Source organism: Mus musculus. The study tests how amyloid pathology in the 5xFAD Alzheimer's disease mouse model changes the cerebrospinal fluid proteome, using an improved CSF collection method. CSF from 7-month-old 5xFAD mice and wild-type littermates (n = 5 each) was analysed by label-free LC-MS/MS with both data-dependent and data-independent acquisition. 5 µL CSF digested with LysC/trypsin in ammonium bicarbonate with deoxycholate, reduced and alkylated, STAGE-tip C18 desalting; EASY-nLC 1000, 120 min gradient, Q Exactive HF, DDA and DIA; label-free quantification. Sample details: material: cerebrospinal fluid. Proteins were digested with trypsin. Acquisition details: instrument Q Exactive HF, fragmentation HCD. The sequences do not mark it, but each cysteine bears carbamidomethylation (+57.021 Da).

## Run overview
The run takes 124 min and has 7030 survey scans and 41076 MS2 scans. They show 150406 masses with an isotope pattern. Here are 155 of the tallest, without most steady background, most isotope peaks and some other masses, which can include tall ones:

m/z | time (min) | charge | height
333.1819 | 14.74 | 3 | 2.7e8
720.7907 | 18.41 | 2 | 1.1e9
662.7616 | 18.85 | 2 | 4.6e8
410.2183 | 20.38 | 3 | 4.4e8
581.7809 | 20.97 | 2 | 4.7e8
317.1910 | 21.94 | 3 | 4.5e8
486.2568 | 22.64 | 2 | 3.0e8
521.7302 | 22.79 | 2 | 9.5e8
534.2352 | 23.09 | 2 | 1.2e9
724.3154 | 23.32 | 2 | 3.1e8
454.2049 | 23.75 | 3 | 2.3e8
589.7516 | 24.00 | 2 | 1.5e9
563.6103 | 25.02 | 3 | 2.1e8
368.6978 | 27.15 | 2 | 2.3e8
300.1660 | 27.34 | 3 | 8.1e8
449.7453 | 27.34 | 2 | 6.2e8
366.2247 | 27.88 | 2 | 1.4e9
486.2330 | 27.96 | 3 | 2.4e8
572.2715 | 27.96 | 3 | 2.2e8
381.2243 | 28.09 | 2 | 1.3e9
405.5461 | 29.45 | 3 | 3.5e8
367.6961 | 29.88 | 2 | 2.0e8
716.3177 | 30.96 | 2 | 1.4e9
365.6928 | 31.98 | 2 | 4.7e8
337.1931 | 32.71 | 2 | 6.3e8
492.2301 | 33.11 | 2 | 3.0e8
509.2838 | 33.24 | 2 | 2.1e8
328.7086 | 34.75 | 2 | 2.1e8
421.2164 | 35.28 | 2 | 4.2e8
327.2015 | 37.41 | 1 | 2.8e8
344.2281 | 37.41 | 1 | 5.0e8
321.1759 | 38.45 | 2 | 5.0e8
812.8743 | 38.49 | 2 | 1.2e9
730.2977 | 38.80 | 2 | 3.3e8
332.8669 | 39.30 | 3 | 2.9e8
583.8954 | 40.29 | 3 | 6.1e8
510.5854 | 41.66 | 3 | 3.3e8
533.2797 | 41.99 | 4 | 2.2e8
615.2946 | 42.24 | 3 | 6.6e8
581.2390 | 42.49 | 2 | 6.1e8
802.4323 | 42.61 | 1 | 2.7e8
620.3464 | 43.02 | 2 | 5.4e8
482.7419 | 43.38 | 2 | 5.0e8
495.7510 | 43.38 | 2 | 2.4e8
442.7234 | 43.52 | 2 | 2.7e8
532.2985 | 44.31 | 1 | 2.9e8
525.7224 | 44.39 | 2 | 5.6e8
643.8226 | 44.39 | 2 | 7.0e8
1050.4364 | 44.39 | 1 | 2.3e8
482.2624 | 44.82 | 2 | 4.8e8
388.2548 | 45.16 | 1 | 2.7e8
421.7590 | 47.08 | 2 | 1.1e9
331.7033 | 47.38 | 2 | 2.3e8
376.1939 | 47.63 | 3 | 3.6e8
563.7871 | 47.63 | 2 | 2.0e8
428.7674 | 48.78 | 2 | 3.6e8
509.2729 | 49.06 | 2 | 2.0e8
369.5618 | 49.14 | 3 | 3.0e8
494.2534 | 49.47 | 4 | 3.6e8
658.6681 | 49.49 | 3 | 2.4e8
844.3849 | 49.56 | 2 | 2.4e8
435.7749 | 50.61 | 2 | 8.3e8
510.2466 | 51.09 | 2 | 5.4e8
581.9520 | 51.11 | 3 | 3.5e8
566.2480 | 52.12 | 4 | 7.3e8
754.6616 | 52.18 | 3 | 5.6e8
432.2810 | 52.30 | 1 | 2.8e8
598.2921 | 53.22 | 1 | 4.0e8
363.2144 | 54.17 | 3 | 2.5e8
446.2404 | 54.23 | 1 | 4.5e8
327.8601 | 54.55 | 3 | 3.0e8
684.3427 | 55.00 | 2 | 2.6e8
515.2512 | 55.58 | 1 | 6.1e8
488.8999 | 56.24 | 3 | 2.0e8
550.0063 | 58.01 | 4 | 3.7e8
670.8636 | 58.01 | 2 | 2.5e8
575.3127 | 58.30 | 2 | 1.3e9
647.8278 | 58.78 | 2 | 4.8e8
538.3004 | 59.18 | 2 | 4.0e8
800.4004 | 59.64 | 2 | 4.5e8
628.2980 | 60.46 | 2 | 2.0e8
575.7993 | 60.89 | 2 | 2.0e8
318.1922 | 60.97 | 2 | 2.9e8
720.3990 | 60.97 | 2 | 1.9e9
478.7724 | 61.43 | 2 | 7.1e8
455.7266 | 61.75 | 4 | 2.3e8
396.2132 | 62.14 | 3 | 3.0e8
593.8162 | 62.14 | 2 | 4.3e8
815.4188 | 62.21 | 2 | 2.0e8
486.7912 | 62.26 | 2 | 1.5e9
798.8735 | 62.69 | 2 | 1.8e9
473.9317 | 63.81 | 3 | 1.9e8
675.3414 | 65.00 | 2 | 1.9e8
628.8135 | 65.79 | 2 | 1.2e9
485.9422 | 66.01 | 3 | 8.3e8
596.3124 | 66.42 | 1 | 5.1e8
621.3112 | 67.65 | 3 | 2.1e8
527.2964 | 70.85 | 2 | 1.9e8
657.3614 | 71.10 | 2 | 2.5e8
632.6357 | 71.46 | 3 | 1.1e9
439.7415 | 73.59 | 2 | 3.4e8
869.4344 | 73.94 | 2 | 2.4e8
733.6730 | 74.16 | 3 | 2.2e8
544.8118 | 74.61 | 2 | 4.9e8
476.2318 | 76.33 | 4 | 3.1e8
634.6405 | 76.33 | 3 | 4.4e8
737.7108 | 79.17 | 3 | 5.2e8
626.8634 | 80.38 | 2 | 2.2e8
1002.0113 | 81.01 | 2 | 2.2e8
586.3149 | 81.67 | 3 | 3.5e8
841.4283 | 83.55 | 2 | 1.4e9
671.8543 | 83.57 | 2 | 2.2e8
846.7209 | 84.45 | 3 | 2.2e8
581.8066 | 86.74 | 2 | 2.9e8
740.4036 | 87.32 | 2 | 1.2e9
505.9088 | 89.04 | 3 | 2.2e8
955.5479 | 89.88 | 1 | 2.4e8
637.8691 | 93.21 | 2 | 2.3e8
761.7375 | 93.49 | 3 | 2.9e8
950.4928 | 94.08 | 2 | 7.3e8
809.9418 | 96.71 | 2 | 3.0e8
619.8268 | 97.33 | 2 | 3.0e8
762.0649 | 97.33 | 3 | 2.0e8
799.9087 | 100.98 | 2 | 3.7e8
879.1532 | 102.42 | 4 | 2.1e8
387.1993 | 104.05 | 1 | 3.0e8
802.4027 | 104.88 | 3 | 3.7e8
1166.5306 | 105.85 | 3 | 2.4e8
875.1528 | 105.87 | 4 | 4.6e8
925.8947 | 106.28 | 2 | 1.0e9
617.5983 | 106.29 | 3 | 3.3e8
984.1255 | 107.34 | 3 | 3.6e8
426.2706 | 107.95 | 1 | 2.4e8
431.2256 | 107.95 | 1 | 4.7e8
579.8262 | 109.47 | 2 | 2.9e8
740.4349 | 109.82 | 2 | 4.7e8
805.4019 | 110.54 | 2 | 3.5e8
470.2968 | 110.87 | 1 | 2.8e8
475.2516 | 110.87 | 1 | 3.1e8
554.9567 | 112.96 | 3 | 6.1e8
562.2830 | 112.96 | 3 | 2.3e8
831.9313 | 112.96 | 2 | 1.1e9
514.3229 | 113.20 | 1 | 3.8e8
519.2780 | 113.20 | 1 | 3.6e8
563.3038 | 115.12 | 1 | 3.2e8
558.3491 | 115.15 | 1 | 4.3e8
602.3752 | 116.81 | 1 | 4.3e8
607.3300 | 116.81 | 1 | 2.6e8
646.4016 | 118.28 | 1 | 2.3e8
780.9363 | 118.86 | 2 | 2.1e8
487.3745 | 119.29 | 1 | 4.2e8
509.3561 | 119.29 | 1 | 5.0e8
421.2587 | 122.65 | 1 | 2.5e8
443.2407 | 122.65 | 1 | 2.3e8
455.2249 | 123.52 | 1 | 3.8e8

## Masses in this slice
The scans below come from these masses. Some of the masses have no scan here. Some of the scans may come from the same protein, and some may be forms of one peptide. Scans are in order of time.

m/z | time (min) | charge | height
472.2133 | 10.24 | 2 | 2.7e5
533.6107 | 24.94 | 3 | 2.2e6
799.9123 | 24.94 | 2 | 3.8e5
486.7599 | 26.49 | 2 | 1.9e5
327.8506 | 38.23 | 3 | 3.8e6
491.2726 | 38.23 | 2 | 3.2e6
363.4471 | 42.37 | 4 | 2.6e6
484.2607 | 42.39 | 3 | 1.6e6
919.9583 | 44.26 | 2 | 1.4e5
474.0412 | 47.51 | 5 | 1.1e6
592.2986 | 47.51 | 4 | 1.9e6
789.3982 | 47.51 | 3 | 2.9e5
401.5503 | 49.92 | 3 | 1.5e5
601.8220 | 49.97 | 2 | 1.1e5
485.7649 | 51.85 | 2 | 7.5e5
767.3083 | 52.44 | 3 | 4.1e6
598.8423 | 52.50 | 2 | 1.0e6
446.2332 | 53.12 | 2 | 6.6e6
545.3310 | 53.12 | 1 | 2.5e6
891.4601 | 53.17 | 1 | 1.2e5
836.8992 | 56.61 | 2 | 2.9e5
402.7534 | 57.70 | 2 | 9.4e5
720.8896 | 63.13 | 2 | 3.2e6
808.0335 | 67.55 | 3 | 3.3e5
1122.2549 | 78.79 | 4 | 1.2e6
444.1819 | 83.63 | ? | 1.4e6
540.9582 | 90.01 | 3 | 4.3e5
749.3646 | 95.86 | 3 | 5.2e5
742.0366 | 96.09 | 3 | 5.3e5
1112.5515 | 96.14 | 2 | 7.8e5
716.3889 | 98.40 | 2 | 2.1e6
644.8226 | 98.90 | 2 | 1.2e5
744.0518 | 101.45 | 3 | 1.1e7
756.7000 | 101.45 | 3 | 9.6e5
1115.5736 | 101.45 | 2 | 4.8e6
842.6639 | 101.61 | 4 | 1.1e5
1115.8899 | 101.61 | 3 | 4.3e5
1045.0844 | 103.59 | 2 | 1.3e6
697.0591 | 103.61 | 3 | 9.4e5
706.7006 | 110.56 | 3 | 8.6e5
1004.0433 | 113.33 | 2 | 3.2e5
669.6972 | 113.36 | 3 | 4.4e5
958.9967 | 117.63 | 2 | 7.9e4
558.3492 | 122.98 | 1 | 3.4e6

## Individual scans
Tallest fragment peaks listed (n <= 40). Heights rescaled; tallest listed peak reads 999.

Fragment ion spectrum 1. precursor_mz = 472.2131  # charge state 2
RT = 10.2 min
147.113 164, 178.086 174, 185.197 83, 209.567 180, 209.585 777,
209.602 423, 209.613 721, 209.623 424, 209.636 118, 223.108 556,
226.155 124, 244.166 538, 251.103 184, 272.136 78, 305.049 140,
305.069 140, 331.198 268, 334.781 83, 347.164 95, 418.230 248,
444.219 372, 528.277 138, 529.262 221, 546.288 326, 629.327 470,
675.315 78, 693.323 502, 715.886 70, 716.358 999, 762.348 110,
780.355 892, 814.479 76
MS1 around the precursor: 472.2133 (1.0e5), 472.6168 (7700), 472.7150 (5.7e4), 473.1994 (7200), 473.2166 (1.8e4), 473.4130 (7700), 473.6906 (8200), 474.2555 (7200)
Proposed sequence: YSM(+15.99)QSSPK (99%)
Source protein: Cathepsin D (Ctsd, P18242)
Annotation: 147.113 (y1); 223.108 (a2); 226.155 (y2-18); 244.166 (y2); 251.103 (b2); 331.198 (y3); 347.164 (y6^2); 418.230 (y4); 528.277 (y5-18); 529.262 (y5-17); 546.288 (y5); 629.327 (y6-64); 675.315 (y6-18); 693.323 (y6); 716.358 (y7-64); 762.348 (y7-18); 780.355 (y7)

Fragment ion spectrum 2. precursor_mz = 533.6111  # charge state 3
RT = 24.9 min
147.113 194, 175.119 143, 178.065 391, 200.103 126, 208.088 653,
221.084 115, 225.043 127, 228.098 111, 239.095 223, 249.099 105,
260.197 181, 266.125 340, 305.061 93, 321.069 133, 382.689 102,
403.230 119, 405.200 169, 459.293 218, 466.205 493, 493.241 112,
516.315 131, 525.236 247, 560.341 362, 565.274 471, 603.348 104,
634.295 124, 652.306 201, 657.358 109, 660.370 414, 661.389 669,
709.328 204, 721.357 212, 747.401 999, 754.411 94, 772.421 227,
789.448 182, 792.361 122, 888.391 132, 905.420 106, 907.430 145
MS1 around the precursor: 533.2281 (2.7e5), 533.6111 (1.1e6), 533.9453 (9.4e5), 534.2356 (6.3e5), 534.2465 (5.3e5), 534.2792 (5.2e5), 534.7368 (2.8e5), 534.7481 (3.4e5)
Proposed sequence: HQAEVSGTQTTAQLK (99%)
Source protein: Neuronal cell adhesion molecule (Nrcam, Q810U4)
Annotation: 147.113 (y1); 200.103 (internal QA); 249.099 (b2-17); 260.197 (y2); 266.125 (b2); 459.293 (y4); 466.205 (b4); 560.341 (y5); 565.274 (b5); 634.295 (b6-18); 652.306 (b6); 661.389 (y6); 709.328 (b7); 772.421 (y7-17); 789.448 (y7); 792.361 (b8-18)
Likely also present: CCSGSLVER (2+, m/z 534.24): 175.119 (y1); 321.069 (b2); 403.230 (y3); 516.315 (y4); 603.348 (y5); 660.370 (y6); 747.401 (y7); 907.430 (y8)

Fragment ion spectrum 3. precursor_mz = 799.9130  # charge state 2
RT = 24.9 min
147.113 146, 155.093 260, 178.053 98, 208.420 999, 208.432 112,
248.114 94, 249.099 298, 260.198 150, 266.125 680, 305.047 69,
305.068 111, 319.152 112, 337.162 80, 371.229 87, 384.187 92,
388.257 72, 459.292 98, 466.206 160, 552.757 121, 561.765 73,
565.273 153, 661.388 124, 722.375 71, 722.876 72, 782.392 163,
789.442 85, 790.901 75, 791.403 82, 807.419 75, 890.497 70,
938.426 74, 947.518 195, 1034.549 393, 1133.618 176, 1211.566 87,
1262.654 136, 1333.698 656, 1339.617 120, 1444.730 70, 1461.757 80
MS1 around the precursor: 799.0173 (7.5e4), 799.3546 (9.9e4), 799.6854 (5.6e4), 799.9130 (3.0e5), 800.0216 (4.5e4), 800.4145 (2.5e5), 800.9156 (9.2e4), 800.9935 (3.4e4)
Same neutral mass as scan 2, at another charge and at about the same time. The peaks in common include that scan's b2, b4, b5, y1, y2, y4, y6 and y7.
Proposed sequence: HQAEVSGTQTTAQLK (99%)
Source protein: Neuronal cell adhesion molecule (Nrcam, Q810U4)
Annotation: 147.113 (y1); 248.114 (b2-18); 249.099 (b2-17); 260.198 (y2); 266.125 (b2); 319.152 (b3-18); 337.162 (b3); 371.229 (y3-17); 388.257 (y3); 459.292 (y4); 466.206 (b4); 561.765 (b11-18^2); 565.273 (b5); 661.388 (y6); 722.375 (y14-18^2); 722.876 (y14-18^2 13C); 789.442 (y7); 790.901 (parent-18^2); 791.403 (parent-17^2); 890.497 (y8); 938.426 (b9); 947.518 (y9); 1034.549 (y10); 1133.618 (y11); 1211.566 (b12); 1262.654 (y12); 1333.698 (y13); 1339.617 (b13); 1444.730 (y14-17); 1461.757 (y14)

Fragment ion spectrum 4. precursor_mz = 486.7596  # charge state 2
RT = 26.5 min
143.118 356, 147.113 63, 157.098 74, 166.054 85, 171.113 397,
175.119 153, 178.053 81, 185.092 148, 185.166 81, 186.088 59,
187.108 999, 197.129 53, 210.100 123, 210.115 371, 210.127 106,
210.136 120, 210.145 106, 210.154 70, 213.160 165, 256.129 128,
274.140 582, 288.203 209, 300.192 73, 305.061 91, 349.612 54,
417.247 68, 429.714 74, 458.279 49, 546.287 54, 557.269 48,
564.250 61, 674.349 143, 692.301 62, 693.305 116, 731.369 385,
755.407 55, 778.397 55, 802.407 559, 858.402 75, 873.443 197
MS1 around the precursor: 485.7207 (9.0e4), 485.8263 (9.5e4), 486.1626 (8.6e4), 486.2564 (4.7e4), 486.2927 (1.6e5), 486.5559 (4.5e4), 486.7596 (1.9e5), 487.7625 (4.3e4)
Proposed sequence: VAAGGAEELR (99%)
Source protein: Neuronal pentraxin-1 (Nptx1, Q62443)
Annotation: 143.118 (a2); 171.113 (b2); 175.119 (y1); 186.088 (internal AGG); 288.203 (y2); 417.247 (y3); 546.287 (y4); 674.349 (y6); 731.369 (y7); 802.407 (y8); 873.443 (y9)

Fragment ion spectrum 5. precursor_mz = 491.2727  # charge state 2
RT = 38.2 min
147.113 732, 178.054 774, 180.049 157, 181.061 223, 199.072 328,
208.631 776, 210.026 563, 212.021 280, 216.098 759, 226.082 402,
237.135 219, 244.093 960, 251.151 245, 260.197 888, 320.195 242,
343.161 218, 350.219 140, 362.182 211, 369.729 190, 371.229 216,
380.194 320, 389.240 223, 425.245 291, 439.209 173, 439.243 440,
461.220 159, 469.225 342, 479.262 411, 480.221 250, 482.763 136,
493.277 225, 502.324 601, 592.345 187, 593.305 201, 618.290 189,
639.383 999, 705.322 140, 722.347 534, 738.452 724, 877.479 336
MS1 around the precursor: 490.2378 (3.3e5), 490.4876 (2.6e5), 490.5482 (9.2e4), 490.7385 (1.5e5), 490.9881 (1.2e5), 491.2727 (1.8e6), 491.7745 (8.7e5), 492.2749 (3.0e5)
Proposed sequence: NEVHLEIK (99%)
Source protein: Neuronal cell adhesion molecule (Nrcam, Q810U4)
Annotation: 147.113 (y1); 216.098 (a2); 226.082 (b2-18); 237.135 (internal VH); 244.093 (b2); 251.151 (internal HL); 260.197 (y2); 320.195 (y5^2); 343.161 (b3); 350.219 (internal VHL); 362.182 (internal HLE-18); 369.729 (y6^2); 371.229 (y3-18); 380.194 (internal HLE); 389.240 (y3); 425.245 (y7-18^2); 479.262 (internal EVHL); 480.221 (b4); 482.763 (parent-17^2); 493.277 (internal HLEI); 502.324 (y4); 593.305 (b5); 639.383 (y5); 705.322 (b6-17); 722.347 (b6); 738.452 (y6)

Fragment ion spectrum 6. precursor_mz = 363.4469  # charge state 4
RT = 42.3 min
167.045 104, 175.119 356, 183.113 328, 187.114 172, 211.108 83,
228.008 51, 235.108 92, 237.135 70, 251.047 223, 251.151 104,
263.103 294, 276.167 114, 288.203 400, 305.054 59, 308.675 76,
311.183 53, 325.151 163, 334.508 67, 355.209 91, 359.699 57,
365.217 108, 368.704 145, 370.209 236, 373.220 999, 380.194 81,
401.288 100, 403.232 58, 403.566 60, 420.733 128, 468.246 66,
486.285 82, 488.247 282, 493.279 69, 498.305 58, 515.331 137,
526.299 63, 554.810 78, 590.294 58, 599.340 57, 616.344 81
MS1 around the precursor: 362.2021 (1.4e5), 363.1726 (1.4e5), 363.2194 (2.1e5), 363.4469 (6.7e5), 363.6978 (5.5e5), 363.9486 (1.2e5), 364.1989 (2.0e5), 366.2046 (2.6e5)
Proposed sequence: NEVHLEIKDPTR (99%)
Source protein: Neuronal cell adhesion molecule (Nrcam, Q810U4)
Annotation: 175.119 (y1); 187.114 (y3^2); 237.135 (internal VH); 251.151 (internal HL); 276.167 (y2); 308.675 (y5^2); 325.151 (b3-18); 355.209 (y3-18); 365.217 (y6^2); 370.209 (y9^3); 373.220 (y3); 380.194 (internal HLE); 403.232 (y10^3); 403.566 (y10^3 13C); 420.733 (y7-18^2); 486.285 (y8^2); 488.247 (y4); 493.279 (internal HLEI); 554.810 (y9^2); 616.344 (y5)

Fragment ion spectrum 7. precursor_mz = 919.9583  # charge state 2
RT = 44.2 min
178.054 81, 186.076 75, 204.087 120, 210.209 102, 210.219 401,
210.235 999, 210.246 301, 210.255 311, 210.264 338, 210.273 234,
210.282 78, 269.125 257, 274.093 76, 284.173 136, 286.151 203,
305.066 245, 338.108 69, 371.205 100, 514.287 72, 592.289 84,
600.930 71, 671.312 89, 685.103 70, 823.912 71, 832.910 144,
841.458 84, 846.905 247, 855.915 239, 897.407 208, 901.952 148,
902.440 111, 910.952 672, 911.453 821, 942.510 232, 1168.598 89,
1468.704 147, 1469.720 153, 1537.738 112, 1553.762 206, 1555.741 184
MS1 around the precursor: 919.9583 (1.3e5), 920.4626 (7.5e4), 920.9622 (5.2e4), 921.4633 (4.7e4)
Proposed sequence: ERPPTFLTPEGNESHK (90%)
Source protein: Neuronal cell adhesion molecule (Nrcam, Q810U4)
Annotation: 269.125 (b2-17); 284.173 (y2); 286.151 (b2); 371.205 (y3); 671.312 (y6); 841.458 (b7); 846.905 (b15^2); 897.407 (y8); 910.952 (parent-18^2); 911.453 (parent-18^2 13C); 942.510 (b8); 1168.598 (b10); 1468.704 (b13); 1469.720 (b13 13C); 1537.738 (b14-18); 1553.762 (y14); 1555.741 (b14)

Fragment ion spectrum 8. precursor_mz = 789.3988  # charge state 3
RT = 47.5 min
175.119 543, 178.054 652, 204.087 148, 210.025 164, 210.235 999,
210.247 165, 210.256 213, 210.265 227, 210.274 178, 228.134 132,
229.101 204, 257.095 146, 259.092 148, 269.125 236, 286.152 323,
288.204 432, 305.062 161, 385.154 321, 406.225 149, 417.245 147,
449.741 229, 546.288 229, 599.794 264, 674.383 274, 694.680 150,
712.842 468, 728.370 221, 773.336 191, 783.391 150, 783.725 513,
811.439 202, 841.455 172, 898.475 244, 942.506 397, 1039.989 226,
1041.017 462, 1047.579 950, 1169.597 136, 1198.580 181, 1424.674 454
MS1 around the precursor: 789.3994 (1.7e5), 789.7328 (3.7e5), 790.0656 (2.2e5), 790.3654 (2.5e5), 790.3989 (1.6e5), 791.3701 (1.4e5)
Compared with scan 7, this peptide measures about 527.27 Da heavier. Shared peaks include that scan's b2, b7 and b8. Shifted by that mass: that scan's y2 to 811.439 (y6 here), y3 to 898.475 (y7 here), y6 to 1198.580 (y10 here), y8 to 1424.674 (y12 here).
Proposed sequence: ERPPTFLTPEGNESHKEELR (99%)
Source protein: Neuronal cell adhesion molecule (Nrcam, Q810U4)
Annotation: 175.119 (y1); 259.092 (internal EE); 269.125 (b2-17); 286.152 (b2); 288.204 (y2); 406.225 (y6^2); 417.245 (y3); 449.741 (y7^2); 546.288 (y4); 599.794 (y10^2); 674.383 (y5); 712.842 (y12^2); 728.370 (b6); 783.391 (parent-18^3); 783.725 (parent-17^3); 811.439 (y6); 841.455 (b7); 898.475 (y7); 942.506 (b8); 1039.989 (b18^2); 1041.017 (y18^2); 1198.580 (y10); 1424.674 (y12)

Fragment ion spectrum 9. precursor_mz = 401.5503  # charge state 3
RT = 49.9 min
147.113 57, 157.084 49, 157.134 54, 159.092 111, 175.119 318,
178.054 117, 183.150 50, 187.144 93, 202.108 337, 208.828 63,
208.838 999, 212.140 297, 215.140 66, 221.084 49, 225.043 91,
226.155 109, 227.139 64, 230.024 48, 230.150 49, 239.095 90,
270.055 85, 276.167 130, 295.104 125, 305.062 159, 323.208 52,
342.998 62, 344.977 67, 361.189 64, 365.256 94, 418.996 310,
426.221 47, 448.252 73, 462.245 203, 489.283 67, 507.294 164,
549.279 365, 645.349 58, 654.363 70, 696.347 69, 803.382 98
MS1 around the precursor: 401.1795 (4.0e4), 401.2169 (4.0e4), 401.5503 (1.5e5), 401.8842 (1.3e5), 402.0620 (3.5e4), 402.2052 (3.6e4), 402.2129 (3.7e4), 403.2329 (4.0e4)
Proposed sequence: KPPPSFSWTR (99%)
Source protein: Neuronal cell adhesion molecule (Nrcam, Q810U4)
Annotation: 159.092 (Imm-W); 175.119 (y1); 226.155 (b2); 276.167 (y2); 323.208 (b3); 462.245 (y3); 489.283 (b5-18); 507.294 (b5); 549.279 (y4); 654.363 (b6); 696.347 (y5)

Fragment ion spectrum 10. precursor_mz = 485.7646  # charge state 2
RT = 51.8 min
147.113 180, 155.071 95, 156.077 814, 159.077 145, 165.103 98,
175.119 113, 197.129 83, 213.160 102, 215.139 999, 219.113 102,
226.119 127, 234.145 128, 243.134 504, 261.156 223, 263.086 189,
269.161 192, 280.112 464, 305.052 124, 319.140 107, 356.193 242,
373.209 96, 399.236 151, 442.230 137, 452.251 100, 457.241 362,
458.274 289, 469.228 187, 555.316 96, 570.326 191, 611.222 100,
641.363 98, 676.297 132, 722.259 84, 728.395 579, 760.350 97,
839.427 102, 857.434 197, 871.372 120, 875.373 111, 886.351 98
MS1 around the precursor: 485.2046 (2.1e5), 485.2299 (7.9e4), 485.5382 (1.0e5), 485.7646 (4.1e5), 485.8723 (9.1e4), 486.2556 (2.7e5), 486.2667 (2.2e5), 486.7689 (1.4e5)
Proposed sequence: IESALTSLH (99%)
Source protein: Neuronal pentraxin-1 (Nptx1, Q62443)
Annotation: 156.077 (y1); 159.077 (internal SA); 215.139 (a2); 243.134 (b2); 269.161 (y2); 356.193 (y3); 373.209 (internal SALT); 457.241 (y4); 570.326 (y5); 641.363 (y6); 728.395 (y7); 839.427 (y8-18); 857.434 (y8)

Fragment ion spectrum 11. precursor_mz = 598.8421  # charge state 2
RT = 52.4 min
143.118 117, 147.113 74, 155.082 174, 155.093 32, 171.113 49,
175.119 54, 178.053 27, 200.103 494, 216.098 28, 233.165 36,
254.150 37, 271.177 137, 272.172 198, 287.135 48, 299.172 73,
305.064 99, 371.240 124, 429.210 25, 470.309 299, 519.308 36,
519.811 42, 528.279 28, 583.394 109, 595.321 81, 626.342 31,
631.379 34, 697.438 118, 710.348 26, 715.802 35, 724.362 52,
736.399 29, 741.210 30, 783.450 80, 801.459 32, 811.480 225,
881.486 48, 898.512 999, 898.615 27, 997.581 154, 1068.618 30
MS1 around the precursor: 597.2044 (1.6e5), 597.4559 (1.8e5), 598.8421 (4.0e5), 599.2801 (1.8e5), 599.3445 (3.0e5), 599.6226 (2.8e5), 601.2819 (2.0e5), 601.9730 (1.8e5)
Proposed sequence: GAAVSNNIVVRP (99%)
Source protein: Neuronal cell adhesion molecule (Nrcam, Q810U4)
Annotation: 143.118 (internal AV-28); 171.113 (internal AV); 200.103 (b3); 271.177 (a4); 272.172 (y2); 299.172 (b4); 371.240 (y3); 429.210 (internal SNNI); 470.309 (y4); 583.394 (y5); 697.438 (y6); 710.348 (b8-17); 811.480 (y7); 881.486 (y8-17); 898.512 (y8); 997.581 (y9); 1068.618 (y10)

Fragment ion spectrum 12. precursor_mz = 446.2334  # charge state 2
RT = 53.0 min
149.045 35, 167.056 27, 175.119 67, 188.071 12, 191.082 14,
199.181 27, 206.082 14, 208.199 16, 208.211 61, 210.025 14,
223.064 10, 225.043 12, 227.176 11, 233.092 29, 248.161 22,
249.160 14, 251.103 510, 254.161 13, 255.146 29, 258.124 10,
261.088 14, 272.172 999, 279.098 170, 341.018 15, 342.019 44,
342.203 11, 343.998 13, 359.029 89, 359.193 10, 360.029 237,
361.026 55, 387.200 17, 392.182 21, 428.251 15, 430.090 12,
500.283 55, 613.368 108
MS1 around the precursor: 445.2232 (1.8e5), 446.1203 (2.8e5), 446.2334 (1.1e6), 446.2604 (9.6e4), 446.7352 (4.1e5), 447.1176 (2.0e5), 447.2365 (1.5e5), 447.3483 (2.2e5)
Proposed sequence: DYIIDPR (99%)
Source protein: Neuronal cell adhesion molecule (Nrcam, Q810U4)
Annotation: 175.119 (y1); 199.181 (internal II-28); 227.176 (internal II); 251.103 (a2); 254.161 (y2-18); 255.146 (y2-17); 261.088 (b2-18); 272.172 (y2); 279.098 (b2); 342.203 (internal IID); 387.200 (y3); 392.182 (b3); 500.283 (y4); 613.368 (y5)

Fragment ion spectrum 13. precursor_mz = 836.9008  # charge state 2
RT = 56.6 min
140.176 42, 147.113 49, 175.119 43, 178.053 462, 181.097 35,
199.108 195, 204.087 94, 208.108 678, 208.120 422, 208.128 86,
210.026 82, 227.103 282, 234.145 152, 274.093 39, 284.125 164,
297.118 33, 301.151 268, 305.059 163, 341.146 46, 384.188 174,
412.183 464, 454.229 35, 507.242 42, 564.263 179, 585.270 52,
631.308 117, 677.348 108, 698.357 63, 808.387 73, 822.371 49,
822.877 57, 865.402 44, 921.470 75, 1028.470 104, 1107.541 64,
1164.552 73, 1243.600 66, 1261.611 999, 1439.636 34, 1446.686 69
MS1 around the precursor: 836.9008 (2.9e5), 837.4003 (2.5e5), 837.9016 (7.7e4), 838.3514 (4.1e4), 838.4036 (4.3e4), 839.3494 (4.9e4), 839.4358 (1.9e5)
Proposed sequence: PEGQPGGELMLGGTDSK (99%)
Source protein: Cathepsin D (Ctsd, P18242)
Annotation: 147.113 (y1); 199.108 (a2); 227.103 (b2); 234.145 (y2); 284.125 (b3); 341.146 (internal PGGE); 384.188 (a4); 412.183 (b4); 454.229 (internal PGGEL); 507.242 (y5); 564.263 (y6); 585.270 (internal PGGELM); 631.308 (y13^2); 677.348 (y7); 808.387 (y8); 865.402 (b9); 921.470 (y9); 1107.541 (y11); 1164.552 (y12); 1243.600 (y13-18); 1261.611 (y13); 1439.636 (b15); 1446.686 (y15)

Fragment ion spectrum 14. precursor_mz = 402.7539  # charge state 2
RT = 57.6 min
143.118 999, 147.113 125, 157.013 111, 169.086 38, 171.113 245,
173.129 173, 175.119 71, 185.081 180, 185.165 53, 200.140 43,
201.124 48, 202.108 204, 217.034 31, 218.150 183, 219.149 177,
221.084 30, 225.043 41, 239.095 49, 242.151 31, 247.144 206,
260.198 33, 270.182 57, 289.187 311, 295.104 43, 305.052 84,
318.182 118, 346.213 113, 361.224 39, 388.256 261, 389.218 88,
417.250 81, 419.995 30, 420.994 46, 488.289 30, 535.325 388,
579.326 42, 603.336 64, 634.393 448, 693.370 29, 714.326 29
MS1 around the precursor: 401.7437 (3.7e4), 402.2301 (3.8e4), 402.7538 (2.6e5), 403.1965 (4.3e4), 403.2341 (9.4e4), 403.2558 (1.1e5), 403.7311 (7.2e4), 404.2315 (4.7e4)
Proposed sequence: GIVFVAAK (99%)
Source protein: Cathepsin D (Ctsd, P18242)
Annotation: 143.118 (a2); 147.113 (y1); 171.113 (b2); 200.140 (y2-18); 201.124 (y2-17); 218.150 (y2); 219.149 (internal VF-28); 242.151 (internal VAA); 247.144 (internal VF); 270.182 (b3); 289.187 (y3); 318.182 (internal FVA); 346.213 (internal VFV); 388.256 (y4); 389.218 (internal FVAA); 417.250 (b4); 535.325 (y5); 634.393 (y6)

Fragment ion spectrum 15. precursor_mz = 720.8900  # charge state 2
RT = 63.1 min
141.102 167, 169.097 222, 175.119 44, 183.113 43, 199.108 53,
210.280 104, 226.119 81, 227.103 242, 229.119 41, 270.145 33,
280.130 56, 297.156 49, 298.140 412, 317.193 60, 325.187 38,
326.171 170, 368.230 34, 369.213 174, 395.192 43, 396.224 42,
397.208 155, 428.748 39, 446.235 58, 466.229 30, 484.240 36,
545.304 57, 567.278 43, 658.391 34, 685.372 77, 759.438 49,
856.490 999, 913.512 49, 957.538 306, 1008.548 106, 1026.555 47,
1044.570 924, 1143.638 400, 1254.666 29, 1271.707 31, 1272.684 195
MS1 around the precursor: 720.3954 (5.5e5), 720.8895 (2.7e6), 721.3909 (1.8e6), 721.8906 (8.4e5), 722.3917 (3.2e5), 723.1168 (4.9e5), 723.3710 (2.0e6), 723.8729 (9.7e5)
Proposed sequence: no reliable match

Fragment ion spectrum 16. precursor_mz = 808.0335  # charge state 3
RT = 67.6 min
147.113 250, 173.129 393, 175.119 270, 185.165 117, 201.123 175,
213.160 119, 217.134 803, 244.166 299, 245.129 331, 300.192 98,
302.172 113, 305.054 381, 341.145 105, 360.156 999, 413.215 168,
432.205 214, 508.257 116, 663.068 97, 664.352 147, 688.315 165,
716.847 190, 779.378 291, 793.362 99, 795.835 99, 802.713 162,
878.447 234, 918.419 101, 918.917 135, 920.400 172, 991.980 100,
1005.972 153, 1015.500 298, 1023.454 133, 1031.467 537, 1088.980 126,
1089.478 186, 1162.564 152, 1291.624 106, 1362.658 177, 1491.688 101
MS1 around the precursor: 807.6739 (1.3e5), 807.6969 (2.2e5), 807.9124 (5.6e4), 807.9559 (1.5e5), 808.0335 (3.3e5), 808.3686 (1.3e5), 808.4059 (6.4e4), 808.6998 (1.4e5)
Proposed sequence: unassigned

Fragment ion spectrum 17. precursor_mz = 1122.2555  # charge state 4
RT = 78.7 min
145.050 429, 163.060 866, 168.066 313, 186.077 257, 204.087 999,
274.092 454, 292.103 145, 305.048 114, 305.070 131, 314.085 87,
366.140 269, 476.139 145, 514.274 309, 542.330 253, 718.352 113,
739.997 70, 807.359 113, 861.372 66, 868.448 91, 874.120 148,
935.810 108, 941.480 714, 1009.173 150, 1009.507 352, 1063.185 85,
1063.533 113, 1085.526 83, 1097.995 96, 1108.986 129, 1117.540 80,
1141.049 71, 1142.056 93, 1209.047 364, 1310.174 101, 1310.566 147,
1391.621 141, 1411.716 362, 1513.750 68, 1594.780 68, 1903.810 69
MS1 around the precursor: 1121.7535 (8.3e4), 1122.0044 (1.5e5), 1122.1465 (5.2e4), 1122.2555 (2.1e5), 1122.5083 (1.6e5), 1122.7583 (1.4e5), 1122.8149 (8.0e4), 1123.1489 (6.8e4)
Proposed sequence: unassigned

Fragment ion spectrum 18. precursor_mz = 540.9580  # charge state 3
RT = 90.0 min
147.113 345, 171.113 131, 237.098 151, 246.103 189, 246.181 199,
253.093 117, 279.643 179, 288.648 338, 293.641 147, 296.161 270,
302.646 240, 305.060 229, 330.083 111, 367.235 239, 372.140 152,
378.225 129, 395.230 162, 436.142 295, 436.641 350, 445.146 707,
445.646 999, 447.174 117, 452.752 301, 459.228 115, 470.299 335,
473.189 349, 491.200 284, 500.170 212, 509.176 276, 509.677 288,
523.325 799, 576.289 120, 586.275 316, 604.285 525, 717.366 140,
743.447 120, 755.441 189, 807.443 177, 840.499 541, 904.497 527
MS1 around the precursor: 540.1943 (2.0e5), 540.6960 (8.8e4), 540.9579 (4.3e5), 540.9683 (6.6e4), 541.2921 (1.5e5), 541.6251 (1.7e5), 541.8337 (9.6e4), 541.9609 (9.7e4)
Proposed sequence: HDHTLIPTIM(+15.99)WLK (99%)
Source protein: Neuronal cell adhesion molecule (Nrcam, Q810U4)
Annotation: 147.113 (y1); 237.098 (b4-18^2); 246.103 (b4^2); 253.093 (b2); 288.648 (y4-17^2); 293.641 (b5-18^2); 302.646 (b5^2); 372.140 (b3-18); 452.752 (y7^2); 459.228 (internal PTIM(+15.99)); 473.189 (b4-18); 491.200 (b4); 576.289 (y4-17); 586.275 (b5-18); 604.285 (b5); 717.366 (b6); 743.447 (y6-64); 807.443 (y6); 840.499 (y7-64); 904.497 (y7)

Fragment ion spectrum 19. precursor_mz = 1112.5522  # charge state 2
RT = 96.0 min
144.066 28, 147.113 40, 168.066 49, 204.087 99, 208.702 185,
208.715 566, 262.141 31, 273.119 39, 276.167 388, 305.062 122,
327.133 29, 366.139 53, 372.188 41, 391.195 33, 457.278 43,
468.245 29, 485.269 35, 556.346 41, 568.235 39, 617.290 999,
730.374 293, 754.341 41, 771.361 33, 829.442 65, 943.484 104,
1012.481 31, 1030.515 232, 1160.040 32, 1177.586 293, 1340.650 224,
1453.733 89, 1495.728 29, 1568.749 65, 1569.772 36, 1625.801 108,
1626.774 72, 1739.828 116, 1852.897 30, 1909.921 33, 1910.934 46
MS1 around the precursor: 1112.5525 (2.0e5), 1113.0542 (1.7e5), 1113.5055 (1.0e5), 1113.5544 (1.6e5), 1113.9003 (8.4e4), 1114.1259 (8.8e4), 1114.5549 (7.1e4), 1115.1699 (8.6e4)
Proposed sequence: VSQGLNGDLYFSNVLPEDTR (99%)
Source protein: Neuronal cell adhesion molecule (Nrcam, Q810U4)
Annotation: 273.119 (internal SQG); 276.167 (y2); 372.188 (b4); 391.195 (y3); 457.278 (a5); 468.245 (b5-17); 485.269 (b5); 617.290 (y5); 730.374 (y6); 754.341 (b8-17); 771.361 (b8); 829.442 (y7); 943.484 (y8); 1030.515 (y9); 1177.586 (y10); 1340.650 (y11); 1453.733 (y12); 1568.749 (y13); 1739.828 (y15); 1852.897 (y16); 1909.921 (y17); 1910.934 (y17 13C)

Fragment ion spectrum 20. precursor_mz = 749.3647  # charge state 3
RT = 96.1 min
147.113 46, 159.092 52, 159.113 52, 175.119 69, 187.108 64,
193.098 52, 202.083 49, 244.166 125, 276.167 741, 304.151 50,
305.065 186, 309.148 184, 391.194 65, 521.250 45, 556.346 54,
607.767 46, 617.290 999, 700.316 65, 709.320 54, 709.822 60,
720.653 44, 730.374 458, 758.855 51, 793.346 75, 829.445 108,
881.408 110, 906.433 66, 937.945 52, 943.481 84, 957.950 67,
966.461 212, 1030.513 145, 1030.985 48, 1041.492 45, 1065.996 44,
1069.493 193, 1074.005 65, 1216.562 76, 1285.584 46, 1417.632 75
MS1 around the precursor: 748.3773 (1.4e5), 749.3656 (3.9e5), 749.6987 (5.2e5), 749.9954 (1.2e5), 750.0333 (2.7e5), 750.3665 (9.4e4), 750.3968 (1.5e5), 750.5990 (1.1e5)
Compared with scan 19, this peptide measures about 21.98 Da heavier. The peaks in common include scan 19's y2, y3, y5, y6, y7, y8 and y9. Moved by the same mass: scan 19's b8 to 793.346.
Proposed sequence: VSQGLNGDLYFSNVLPEDTR plus a sodium ion in place of a proton (+21.982 Da), site not determined (90%)
Source protein: Neuronal cell adhesion molecule (Nrcam, Q810U4)
Annotation: 159.113 (a2); 175.119 (y1); 187.108 (b2); 202.083 (internal SN); 276.167 (y2); 309.148 (y5^2); 391.194 (y3); 617.290 (y5); 730.374 (y6); 793.346 (b8); 829.445 (y7); 881.408 (y15^2); 906.433 (b9); 937.945 (y16^2); 943.481 (y8); 957.950 (y17-17^2); 966.461 (y17^2); 1030.513 (y9); 1041.492 (a10); 1069.493 (b10); 1074.005 (y19^2); 1216.562 (b11); 1285.584 (b12-18); 1417.632 (b13)

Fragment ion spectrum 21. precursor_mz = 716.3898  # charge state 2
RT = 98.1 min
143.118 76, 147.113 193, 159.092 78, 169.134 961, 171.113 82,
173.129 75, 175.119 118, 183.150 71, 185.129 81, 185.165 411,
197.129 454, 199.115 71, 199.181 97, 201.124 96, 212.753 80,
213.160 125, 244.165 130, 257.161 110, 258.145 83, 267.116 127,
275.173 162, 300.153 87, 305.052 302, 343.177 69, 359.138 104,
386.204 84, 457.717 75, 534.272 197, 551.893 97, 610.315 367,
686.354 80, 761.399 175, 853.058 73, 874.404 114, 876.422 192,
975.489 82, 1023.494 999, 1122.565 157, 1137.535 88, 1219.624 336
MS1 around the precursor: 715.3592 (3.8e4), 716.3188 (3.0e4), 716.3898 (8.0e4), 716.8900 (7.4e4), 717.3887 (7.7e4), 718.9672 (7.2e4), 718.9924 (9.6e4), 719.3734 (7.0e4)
Proposed sequence: VLPVFDNLMQQK (99%)
Source protein: Cathepsin D (Ctsd, P18242)
Annotation: 147.113 (y1); 169.134 (internal PV-28); 185.165 (a2); 197.129 (internal PV); 213.160 (b2); 257.161 (y2-18); 258.145 (y2-17); 275.173 (y2); 386.204 (y3-17); 534.272 (y4); 610.315 (y10^2); 686.354 (internal PVFDNL); 761.399 (y6); 876.422 (y7); 1023.494 (y8); 1122.565 (y9); 1219.624 (y10)

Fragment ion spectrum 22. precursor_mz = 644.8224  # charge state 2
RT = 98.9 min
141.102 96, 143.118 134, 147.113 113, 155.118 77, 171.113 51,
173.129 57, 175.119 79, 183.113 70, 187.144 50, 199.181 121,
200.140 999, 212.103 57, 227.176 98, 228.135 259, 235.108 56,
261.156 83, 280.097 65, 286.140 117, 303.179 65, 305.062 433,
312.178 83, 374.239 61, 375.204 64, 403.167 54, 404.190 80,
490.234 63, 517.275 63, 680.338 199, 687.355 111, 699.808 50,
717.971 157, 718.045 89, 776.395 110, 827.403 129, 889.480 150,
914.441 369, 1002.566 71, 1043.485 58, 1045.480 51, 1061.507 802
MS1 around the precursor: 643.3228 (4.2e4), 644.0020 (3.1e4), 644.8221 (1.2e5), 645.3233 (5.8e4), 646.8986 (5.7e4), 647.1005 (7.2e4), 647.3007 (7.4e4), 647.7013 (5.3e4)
Proposed sequence: NIFSFYLNRD (99%)
Source protein: Cathepsin D (Ctsd, P18242)
Annotation: 200.140 (a2); 228.135 (b2); 235.108 (internal FS); 375.204 (b3); 404.190 (y3); 517.275 (y4); 680.338 (y5); 827.403 (y6); 914.441 (y7); 1061.507 (y8)

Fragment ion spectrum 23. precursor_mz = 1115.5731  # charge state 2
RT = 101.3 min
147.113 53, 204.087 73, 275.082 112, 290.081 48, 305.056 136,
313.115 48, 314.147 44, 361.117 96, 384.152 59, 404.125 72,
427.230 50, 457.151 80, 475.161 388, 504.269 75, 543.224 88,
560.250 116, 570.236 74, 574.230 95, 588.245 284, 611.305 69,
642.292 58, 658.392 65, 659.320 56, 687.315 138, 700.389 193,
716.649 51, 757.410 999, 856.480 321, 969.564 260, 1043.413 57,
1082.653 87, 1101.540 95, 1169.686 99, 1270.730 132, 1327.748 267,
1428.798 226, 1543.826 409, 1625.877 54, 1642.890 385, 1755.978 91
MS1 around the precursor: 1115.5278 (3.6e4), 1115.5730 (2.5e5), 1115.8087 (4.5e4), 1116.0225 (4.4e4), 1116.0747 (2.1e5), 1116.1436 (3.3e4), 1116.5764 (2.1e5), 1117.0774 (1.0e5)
Proposed sequence: GGCEAIVDTGTSLLVGPVEEVK (99%)
Source protein: Cathepsin D (Ctsd, P18242)
Annotation: 147.113 (y1); 275.082 (b3); 290.081 (internal CE); 361.117 (internal CEA); 404.125 (b4); 457.151 (b5-18); 475.161 (b5); 504.269 (y4); 560.250 (a6); 570.236 (b6-18); 588.245 (b6); 659.320 (a7); 687.315 (b7); 700.389 (y6); 757.410 (y7); 856.480 (y8); 969.564 (y9); 1082.653 (y10); 1169.686 (y11); 1270.730 (y12); 1327.748 (y13); 1428.798 (y14); 1543.826 (y15); 1625.877 (y16-17); 1642.890 (y16); 1755.978 (y17)

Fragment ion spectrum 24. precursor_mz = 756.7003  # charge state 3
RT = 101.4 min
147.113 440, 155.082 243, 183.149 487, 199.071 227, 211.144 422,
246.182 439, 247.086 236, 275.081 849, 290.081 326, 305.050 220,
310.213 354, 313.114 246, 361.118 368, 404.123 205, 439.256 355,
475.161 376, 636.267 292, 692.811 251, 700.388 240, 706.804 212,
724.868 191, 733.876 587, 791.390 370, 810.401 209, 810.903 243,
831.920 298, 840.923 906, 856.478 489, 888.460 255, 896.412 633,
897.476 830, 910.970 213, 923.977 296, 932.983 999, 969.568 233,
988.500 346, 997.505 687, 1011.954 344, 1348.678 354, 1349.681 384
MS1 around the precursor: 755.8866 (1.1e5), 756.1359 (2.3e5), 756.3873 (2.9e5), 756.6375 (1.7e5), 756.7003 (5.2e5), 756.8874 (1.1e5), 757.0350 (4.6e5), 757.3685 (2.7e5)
Proposed sequence: GGCEAIVDTGTSLLVGPVEEVK + a potassium ion in place of a proton (+37.956 Da) (site open) (40%)
Source protein: Cathepsin D (Ctsd, P18242), if the peptide is right
Annotation: 147.113 (y1); 155.082 (internal GP); 246.182 (y2); 247.086 (a3); 275.081 (b3); 290.081 (internal CE); 361.118 (internal CEA); 404.123 (b4); 475.161 (b5); 700.388 (y6); 791.390 (y15^2); 831.920 (y16-18^2); 840.923 (y16^2); 856.478 (y8); 888.460 (y17-18^2); 897.476 (y17^2); 923.977 (y18-18^2); 932.983 (y18^2); 969.568 (y9); 988.500 (y19-18^2); 997.505 (y19^2)

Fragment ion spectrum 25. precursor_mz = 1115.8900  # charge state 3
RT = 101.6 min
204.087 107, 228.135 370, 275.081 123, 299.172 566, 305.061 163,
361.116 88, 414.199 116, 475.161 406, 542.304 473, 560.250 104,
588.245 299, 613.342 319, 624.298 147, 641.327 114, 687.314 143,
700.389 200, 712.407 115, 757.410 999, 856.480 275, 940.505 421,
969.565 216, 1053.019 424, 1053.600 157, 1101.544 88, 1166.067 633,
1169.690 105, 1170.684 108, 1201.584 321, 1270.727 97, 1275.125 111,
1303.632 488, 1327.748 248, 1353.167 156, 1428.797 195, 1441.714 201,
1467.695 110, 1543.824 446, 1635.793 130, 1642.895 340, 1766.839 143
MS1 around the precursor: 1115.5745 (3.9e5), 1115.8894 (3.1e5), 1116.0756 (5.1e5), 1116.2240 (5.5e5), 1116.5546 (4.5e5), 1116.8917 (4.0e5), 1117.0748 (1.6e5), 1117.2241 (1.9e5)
Proposed sequence: VQALNDVGFAPEPAAVMGHSGEDLPMVAPGNVR (99%)
Source protein: Neuronal cell adhesion molecule (Nrcam, Q810U4)
Annotation: 228.135 (b2); 299.172 (b3); 414.199 (internal ALND); 542.304 (y5); 613.342 (y6); 624.298 (b6-17); 641.327 (b6); 712.407 (y7); 940.505 (y9); 1053.019 (y21^2); 1166.067 (y23^2); 1201.584 (y24^2); 1275.125 (y25^2); 1303.632 (y26^2); 1353.167 (y27^2); 1441.714 (y14); 1467.695 (y29^2); 1635.793 (y16); 1766.839 (y17)
Likely also present: GGCEAIVDTGTSLLVGPVEEVK (2+, m/z 1115.57): 275.081 (b3); 475.161 (b5); 588.245 (b6); 687.314 (b7); 700.389 (y6); 757.410 (y7); 856.480 (y8); 969.565 (y9); 1270.727 (y12); 1327.748 (y13); 1428.797 (y14); 1543.824 (y15); 1642.895 (y16)

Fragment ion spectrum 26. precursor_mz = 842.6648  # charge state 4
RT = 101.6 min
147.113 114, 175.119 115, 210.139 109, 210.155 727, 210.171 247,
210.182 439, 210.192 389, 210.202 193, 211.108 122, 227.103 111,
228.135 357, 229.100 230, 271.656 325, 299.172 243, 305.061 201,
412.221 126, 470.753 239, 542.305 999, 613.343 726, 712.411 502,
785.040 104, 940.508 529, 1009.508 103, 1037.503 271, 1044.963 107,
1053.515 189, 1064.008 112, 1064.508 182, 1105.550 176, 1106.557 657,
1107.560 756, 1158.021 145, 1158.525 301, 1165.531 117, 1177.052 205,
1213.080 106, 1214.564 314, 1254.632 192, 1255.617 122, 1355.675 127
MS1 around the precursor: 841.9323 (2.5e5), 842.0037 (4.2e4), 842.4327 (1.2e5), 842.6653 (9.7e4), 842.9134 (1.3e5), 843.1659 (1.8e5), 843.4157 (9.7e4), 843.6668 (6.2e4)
Proposed sequence: VQALNDVGFAPEPAAVMGHSGEDLPMVAPGNVR and a sodium ion in place of a proton (+21.982 Da), position not fixed by the fragments (40%)
Source protein: Neuronal cell adhesion molecule (Nrcam, Q810U4), if the peptide is right
Annotation: 175.119 (y1); 211.108 (b2-17); 228.135 (b2); 229.100 (internal PM); 271.656 (y5^2); 299.172 (b3); 470.753 (y9^2); 542.305 (y5); 613.343 (y6); 712.411 (y7); 785.040 (y23^3); 940.508 (y9); 1158.021 (b23^2); 1158.525 (b23^2 13C); 1177.052 (y23^2); 1214.564 (b24^2)

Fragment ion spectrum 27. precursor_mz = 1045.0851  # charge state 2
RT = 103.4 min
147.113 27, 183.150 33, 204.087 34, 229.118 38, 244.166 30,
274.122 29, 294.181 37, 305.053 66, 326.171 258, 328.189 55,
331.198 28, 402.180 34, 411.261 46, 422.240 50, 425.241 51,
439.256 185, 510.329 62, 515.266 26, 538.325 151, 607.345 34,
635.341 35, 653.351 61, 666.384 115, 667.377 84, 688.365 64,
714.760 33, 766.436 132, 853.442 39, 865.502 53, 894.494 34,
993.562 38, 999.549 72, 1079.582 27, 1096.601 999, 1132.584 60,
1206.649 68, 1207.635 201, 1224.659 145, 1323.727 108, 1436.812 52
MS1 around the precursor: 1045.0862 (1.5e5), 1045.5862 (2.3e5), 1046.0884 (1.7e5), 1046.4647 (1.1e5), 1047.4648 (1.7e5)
Proposed sequence: LDVPLDLVQPPTITQQSPK (99%)
Source protein: Neuronal cell adhesion molecule (Nrcam, Q810U4)
Annotation: 147.113 (y1); 229.118 (b2); 244.166 (y2); 326.171 (internal PLD); 328.189 (b3); 331.198 (y3); 422.240 (internal VQPP); 425.241 (b4); 439.256 (internal PLDL); 510.329 (a5); 538.325 (b5); 635.341 (b6-18); 653.351 (b6); 666.384 (internal PLDLVQ); 688.365 (y6); 766.436 (b7); 865.502 (b8); 993.562 (b9); 999.549 (y9); 1079.582 (y10-17); 1096.601 (y10); 1206.649 (y11-18); 1207.635 (y11-17); 1224.659 (y11); 1323.727 (y12); 1436.812 (y13)

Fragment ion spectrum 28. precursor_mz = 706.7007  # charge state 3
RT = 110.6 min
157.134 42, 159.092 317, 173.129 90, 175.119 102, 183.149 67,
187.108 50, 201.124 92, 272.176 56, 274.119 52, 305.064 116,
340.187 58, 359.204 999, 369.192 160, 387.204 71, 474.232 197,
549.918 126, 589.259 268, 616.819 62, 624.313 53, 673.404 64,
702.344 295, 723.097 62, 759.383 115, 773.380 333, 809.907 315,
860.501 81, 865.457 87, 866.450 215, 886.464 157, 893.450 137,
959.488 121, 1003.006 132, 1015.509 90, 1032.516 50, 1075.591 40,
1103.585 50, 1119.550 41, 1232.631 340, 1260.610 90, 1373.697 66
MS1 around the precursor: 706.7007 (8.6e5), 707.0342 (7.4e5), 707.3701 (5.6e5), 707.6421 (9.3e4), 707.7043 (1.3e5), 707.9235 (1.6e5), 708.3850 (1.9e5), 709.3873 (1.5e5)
Proposed sequence: unknown

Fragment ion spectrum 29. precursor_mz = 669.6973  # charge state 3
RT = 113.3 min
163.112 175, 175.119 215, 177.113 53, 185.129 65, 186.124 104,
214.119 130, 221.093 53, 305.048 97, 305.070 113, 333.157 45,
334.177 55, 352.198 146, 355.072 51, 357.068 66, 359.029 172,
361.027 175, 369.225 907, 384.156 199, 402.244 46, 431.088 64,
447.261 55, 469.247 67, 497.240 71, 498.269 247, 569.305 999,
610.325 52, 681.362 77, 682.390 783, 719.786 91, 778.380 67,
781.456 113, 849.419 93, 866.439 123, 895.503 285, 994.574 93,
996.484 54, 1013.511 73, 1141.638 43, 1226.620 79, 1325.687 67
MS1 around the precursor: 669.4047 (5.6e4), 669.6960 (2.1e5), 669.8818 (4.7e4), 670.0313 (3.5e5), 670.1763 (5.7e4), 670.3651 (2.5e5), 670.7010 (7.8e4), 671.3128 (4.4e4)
Proposed sequence: YGYLLANAFVNVLAEPPR (99%)
Source protein: Neuronal cell adhesion molecule (Nrcam, Q810U4)
Annotation: 175.119 (y1); 185.129 (internal LA); 186.124 (internal VN-28); 214.119 (internal VN); 221.093 (b2); 333.157 (internal NAF); 334.177 (internal GYL); 352.198 (y3-17); 369.225 (y3); 384.156 (b3); 447.261 (internal GYLL); 469.247 (a4); 497.240 (b4); 498.269 (y4); 569.305 (y5); 610.325 (b5); 681.362 (b6); 682.390 (y6); 778.380 (b7-17); 781.456 (y7); 849.419 (b8-17); 866.439 (b8); 895.503 (y8); 994.574 (y9); 996.484 (b9-17); 1013.511 (b9); 1141.638 (y10); 1226.620 (b11); 1325.687 (b12)

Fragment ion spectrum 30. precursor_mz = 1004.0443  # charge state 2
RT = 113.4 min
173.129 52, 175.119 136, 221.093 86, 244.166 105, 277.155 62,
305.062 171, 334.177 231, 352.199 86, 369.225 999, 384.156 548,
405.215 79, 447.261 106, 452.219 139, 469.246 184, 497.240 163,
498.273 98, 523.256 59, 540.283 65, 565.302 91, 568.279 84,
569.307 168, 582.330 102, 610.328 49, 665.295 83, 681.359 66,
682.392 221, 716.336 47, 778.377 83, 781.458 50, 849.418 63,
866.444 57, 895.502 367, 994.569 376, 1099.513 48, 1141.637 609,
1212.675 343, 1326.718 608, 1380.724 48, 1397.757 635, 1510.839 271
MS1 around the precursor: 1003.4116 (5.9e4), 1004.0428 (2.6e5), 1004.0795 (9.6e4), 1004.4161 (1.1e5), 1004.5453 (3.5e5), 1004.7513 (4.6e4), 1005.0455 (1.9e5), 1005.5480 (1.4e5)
The same neutral mass as scan 29, in a different charge state and at about the same time. Recurring here: scan 29's y3, y4, y5, y6, y7, y8, y9 and y10.
Proposed sequence: YGYLLANAFVNVLAEPPR (99%)
Source protein: Neuronal cell adhesion molecule (Nrcam, Q810U4)
Annotation: 175.119 (y1); 221.093 (b2); 277.155 (internal YL); 334.177 (internal GYL); 352.199 (y3-17); 369.225 (y3); 384.156 (b3); 447.261 (internal GYLL); 469.246 (a4); 497.240 (b4); 498.273 (y4); 569.307 (y5); 582.330 (a5); 610.328 (b5); 681.359 (b6); 682.392 (y6); 778.377 (b7-17); 781.458 (y7); 849.418 (b8-17); 866.444 (b8); 895.502 (y8); 994.569 (y9); 1141.637 (y10); 1212.675 (y11); 1326.718 (y12); 1380.724 (y13-17); 1397.757 (y13); 1510.839 (y14)

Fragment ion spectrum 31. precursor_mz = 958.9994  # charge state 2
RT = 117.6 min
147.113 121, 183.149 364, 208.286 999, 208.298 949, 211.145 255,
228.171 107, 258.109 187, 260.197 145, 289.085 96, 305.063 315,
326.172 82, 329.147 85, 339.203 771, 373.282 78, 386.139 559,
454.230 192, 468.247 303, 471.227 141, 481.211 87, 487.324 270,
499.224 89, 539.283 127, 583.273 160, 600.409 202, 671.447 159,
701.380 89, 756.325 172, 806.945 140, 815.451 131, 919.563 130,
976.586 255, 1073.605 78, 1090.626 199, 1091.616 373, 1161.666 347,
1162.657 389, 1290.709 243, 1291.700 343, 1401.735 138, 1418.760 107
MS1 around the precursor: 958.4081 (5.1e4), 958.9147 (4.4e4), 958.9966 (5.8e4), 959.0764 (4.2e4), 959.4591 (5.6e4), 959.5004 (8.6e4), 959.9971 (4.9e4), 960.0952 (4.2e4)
Proposed sequence: (+42.01)-MDPLQEANGTFALNLLK (99%)
Source protein: Serpin B6 (Serpinb6, Q60854)
Annotation: 147.113 (y1); 260.197 (y2); 289.085 (b2); 326.172 (internal DPL); 329.147 (internal QEA); 339.203 (internal PLQ); 373.282 (y3); 386.139 (b3); 454.230 (internal DPLQ); 468.247 (internal PLQE); 471.227 (a4); 481.211 (b4-18); 487.324 (y4); 499.224 (b4); 539.283 (internal PLQEA); 600.409 (y5); 671.447 (y6); 701.380 (y13-17^2); 756.325 (b6); 919.563 (y8); 976.586 (y9); 1073.605 (y10-17); 1090.626 (y10); 1161.666 (y11); 1290.709 (y12); 1401.735 (y13-17); 1418.760 (y13)

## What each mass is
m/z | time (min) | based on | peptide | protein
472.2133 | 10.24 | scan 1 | YSM(+15.99)QSSPK | Ctsd
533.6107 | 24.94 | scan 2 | HQAEVSGTQTTAQLK | Nrcam
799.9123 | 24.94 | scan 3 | HQAEVSGTQTTAQLK | Nrcam
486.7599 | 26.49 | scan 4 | VAAGGAEELR | Nptx1
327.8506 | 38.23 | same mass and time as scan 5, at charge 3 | NEVHLEIK | Nrcam
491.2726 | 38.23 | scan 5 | NEVHLEIK | Nrcam
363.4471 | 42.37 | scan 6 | NEVHLEIKDPTR | Nrcam
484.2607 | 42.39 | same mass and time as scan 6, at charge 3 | NEVHLEIKDPTR | Nrcam
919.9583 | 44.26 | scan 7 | ERPPTFLTPEGNESHK | Nrcam
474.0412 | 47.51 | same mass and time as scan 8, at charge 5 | ERPPTFLTPEGNESHKEELR | Nrcam
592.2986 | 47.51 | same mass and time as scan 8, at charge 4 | ERPPTFLTPEGNESHKEELR | Nrcam
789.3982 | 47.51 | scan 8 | ERPPTFLTPEGNESHKEELR | Nrcam
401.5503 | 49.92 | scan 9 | KPPPSFSWTR | Nrcam
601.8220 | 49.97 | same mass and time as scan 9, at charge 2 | KPPPSFSWTR | Nrcam
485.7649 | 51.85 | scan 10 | IESALTSLH | Nptx1
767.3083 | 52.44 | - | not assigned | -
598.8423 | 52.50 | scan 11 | GAAVSNNIVVRP | Nrcam
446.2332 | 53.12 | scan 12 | DYIIDPR | Nrcam
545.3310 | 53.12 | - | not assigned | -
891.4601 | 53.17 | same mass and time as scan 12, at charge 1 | DYIIDPR | Nrcam
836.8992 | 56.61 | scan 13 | PEGQPGGELMLGGTDSK | Ctsd
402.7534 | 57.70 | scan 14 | GIVFVAAK | Ctsd
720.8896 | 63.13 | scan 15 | not assigned | -
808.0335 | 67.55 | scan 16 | not assigned | -
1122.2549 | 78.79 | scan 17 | not assigned | -
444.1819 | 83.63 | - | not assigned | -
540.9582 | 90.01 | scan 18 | HDHTLIPTIM(+15.99)WLK | Nrcam
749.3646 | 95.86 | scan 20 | VSQGLNGDLYFSNVLPEDTR with a sodium ion in place of a proton (+21.982 Da); the site is not settled | Nrcam
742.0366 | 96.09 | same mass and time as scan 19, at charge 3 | VSQGLNGDLYFSNVLPEDTR | Nrcam
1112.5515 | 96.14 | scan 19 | VSQGLNGDLYFSNVLPEDTR | Nrcam
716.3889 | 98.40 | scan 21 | VLPVFDNLMQQK | Ctsd
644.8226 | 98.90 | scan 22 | NIFSFYLNRD | Ctsd
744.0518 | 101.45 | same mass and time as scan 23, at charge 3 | GGCEAIVDTGTSLLVGPVEEVK | Ctsd
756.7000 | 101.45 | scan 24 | GGCEAIVDTGTSLLVGPVEEVK + a potassium ion in place of a proton (+37.956 Da) (site open) (only a guess) | Ctsd, if the peptide is right
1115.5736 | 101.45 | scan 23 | GGCEAIVDTGTSLLVGPVEEVK | Ctsd
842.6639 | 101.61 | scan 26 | VQALNDVGFAPEPAAVMGHSGEDLPMVAPGNVR with a sodium ion in place of a proton (+21.982 Da); the site is not settled (only a guess) | Nrcam, if the peptide is right
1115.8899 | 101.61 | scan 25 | VQALNDVGFAPEPAAVMGHSGEDLPMVAPGNVR | Nrcam
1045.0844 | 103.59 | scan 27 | LDVPLDLVQPPTITQQSPK | Nrcam
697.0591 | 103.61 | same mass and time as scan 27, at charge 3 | LDVPLDLVQPPTITQQSPK | Nrcam
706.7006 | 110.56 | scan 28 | not assigned | -
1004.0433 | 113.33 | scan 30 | YGYLLANAFVNVLAEPPR | Nrcam
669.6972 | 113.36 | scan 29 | YGYLLANAFVNVLAEPPR | Nrcam
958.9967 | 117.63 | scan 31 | (+42.01)-MDPLQEANGTFALNLLK | Serpinb6
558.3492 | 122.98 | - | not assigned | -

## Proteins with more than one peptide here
- Scans 1, 13, 14, 21, 22 and 23: 6 peptides of Cathepsin D (Ctsd, P18242). These scans cover residues 55-62, 185-192, 209-220, 225-251 and 286-307 of its 410 residues. Scan 24 may belong here too.
- Scans 2, 3, 5, 6, 7, 8, 9, 11, 12, 18, 19, 20, 25, 27, 29 and 30: 13 peptides of Neuronal cell adhesion molecule (Nrcam, Q810U4). These scans cover residues 30-55, 67-76, 124-135, 188-207, 259-278, 432-449, 530-541, 565-577, 690-704 and 815-847 of its 1256 residues. Scan 26 may belong here too.
- Scans 4 and 10: 2 peptides of Neuronal pentraxin-1 (Nptx1, Q62443). These scans cover residues 46-55 and 201-209 of its 432 residues.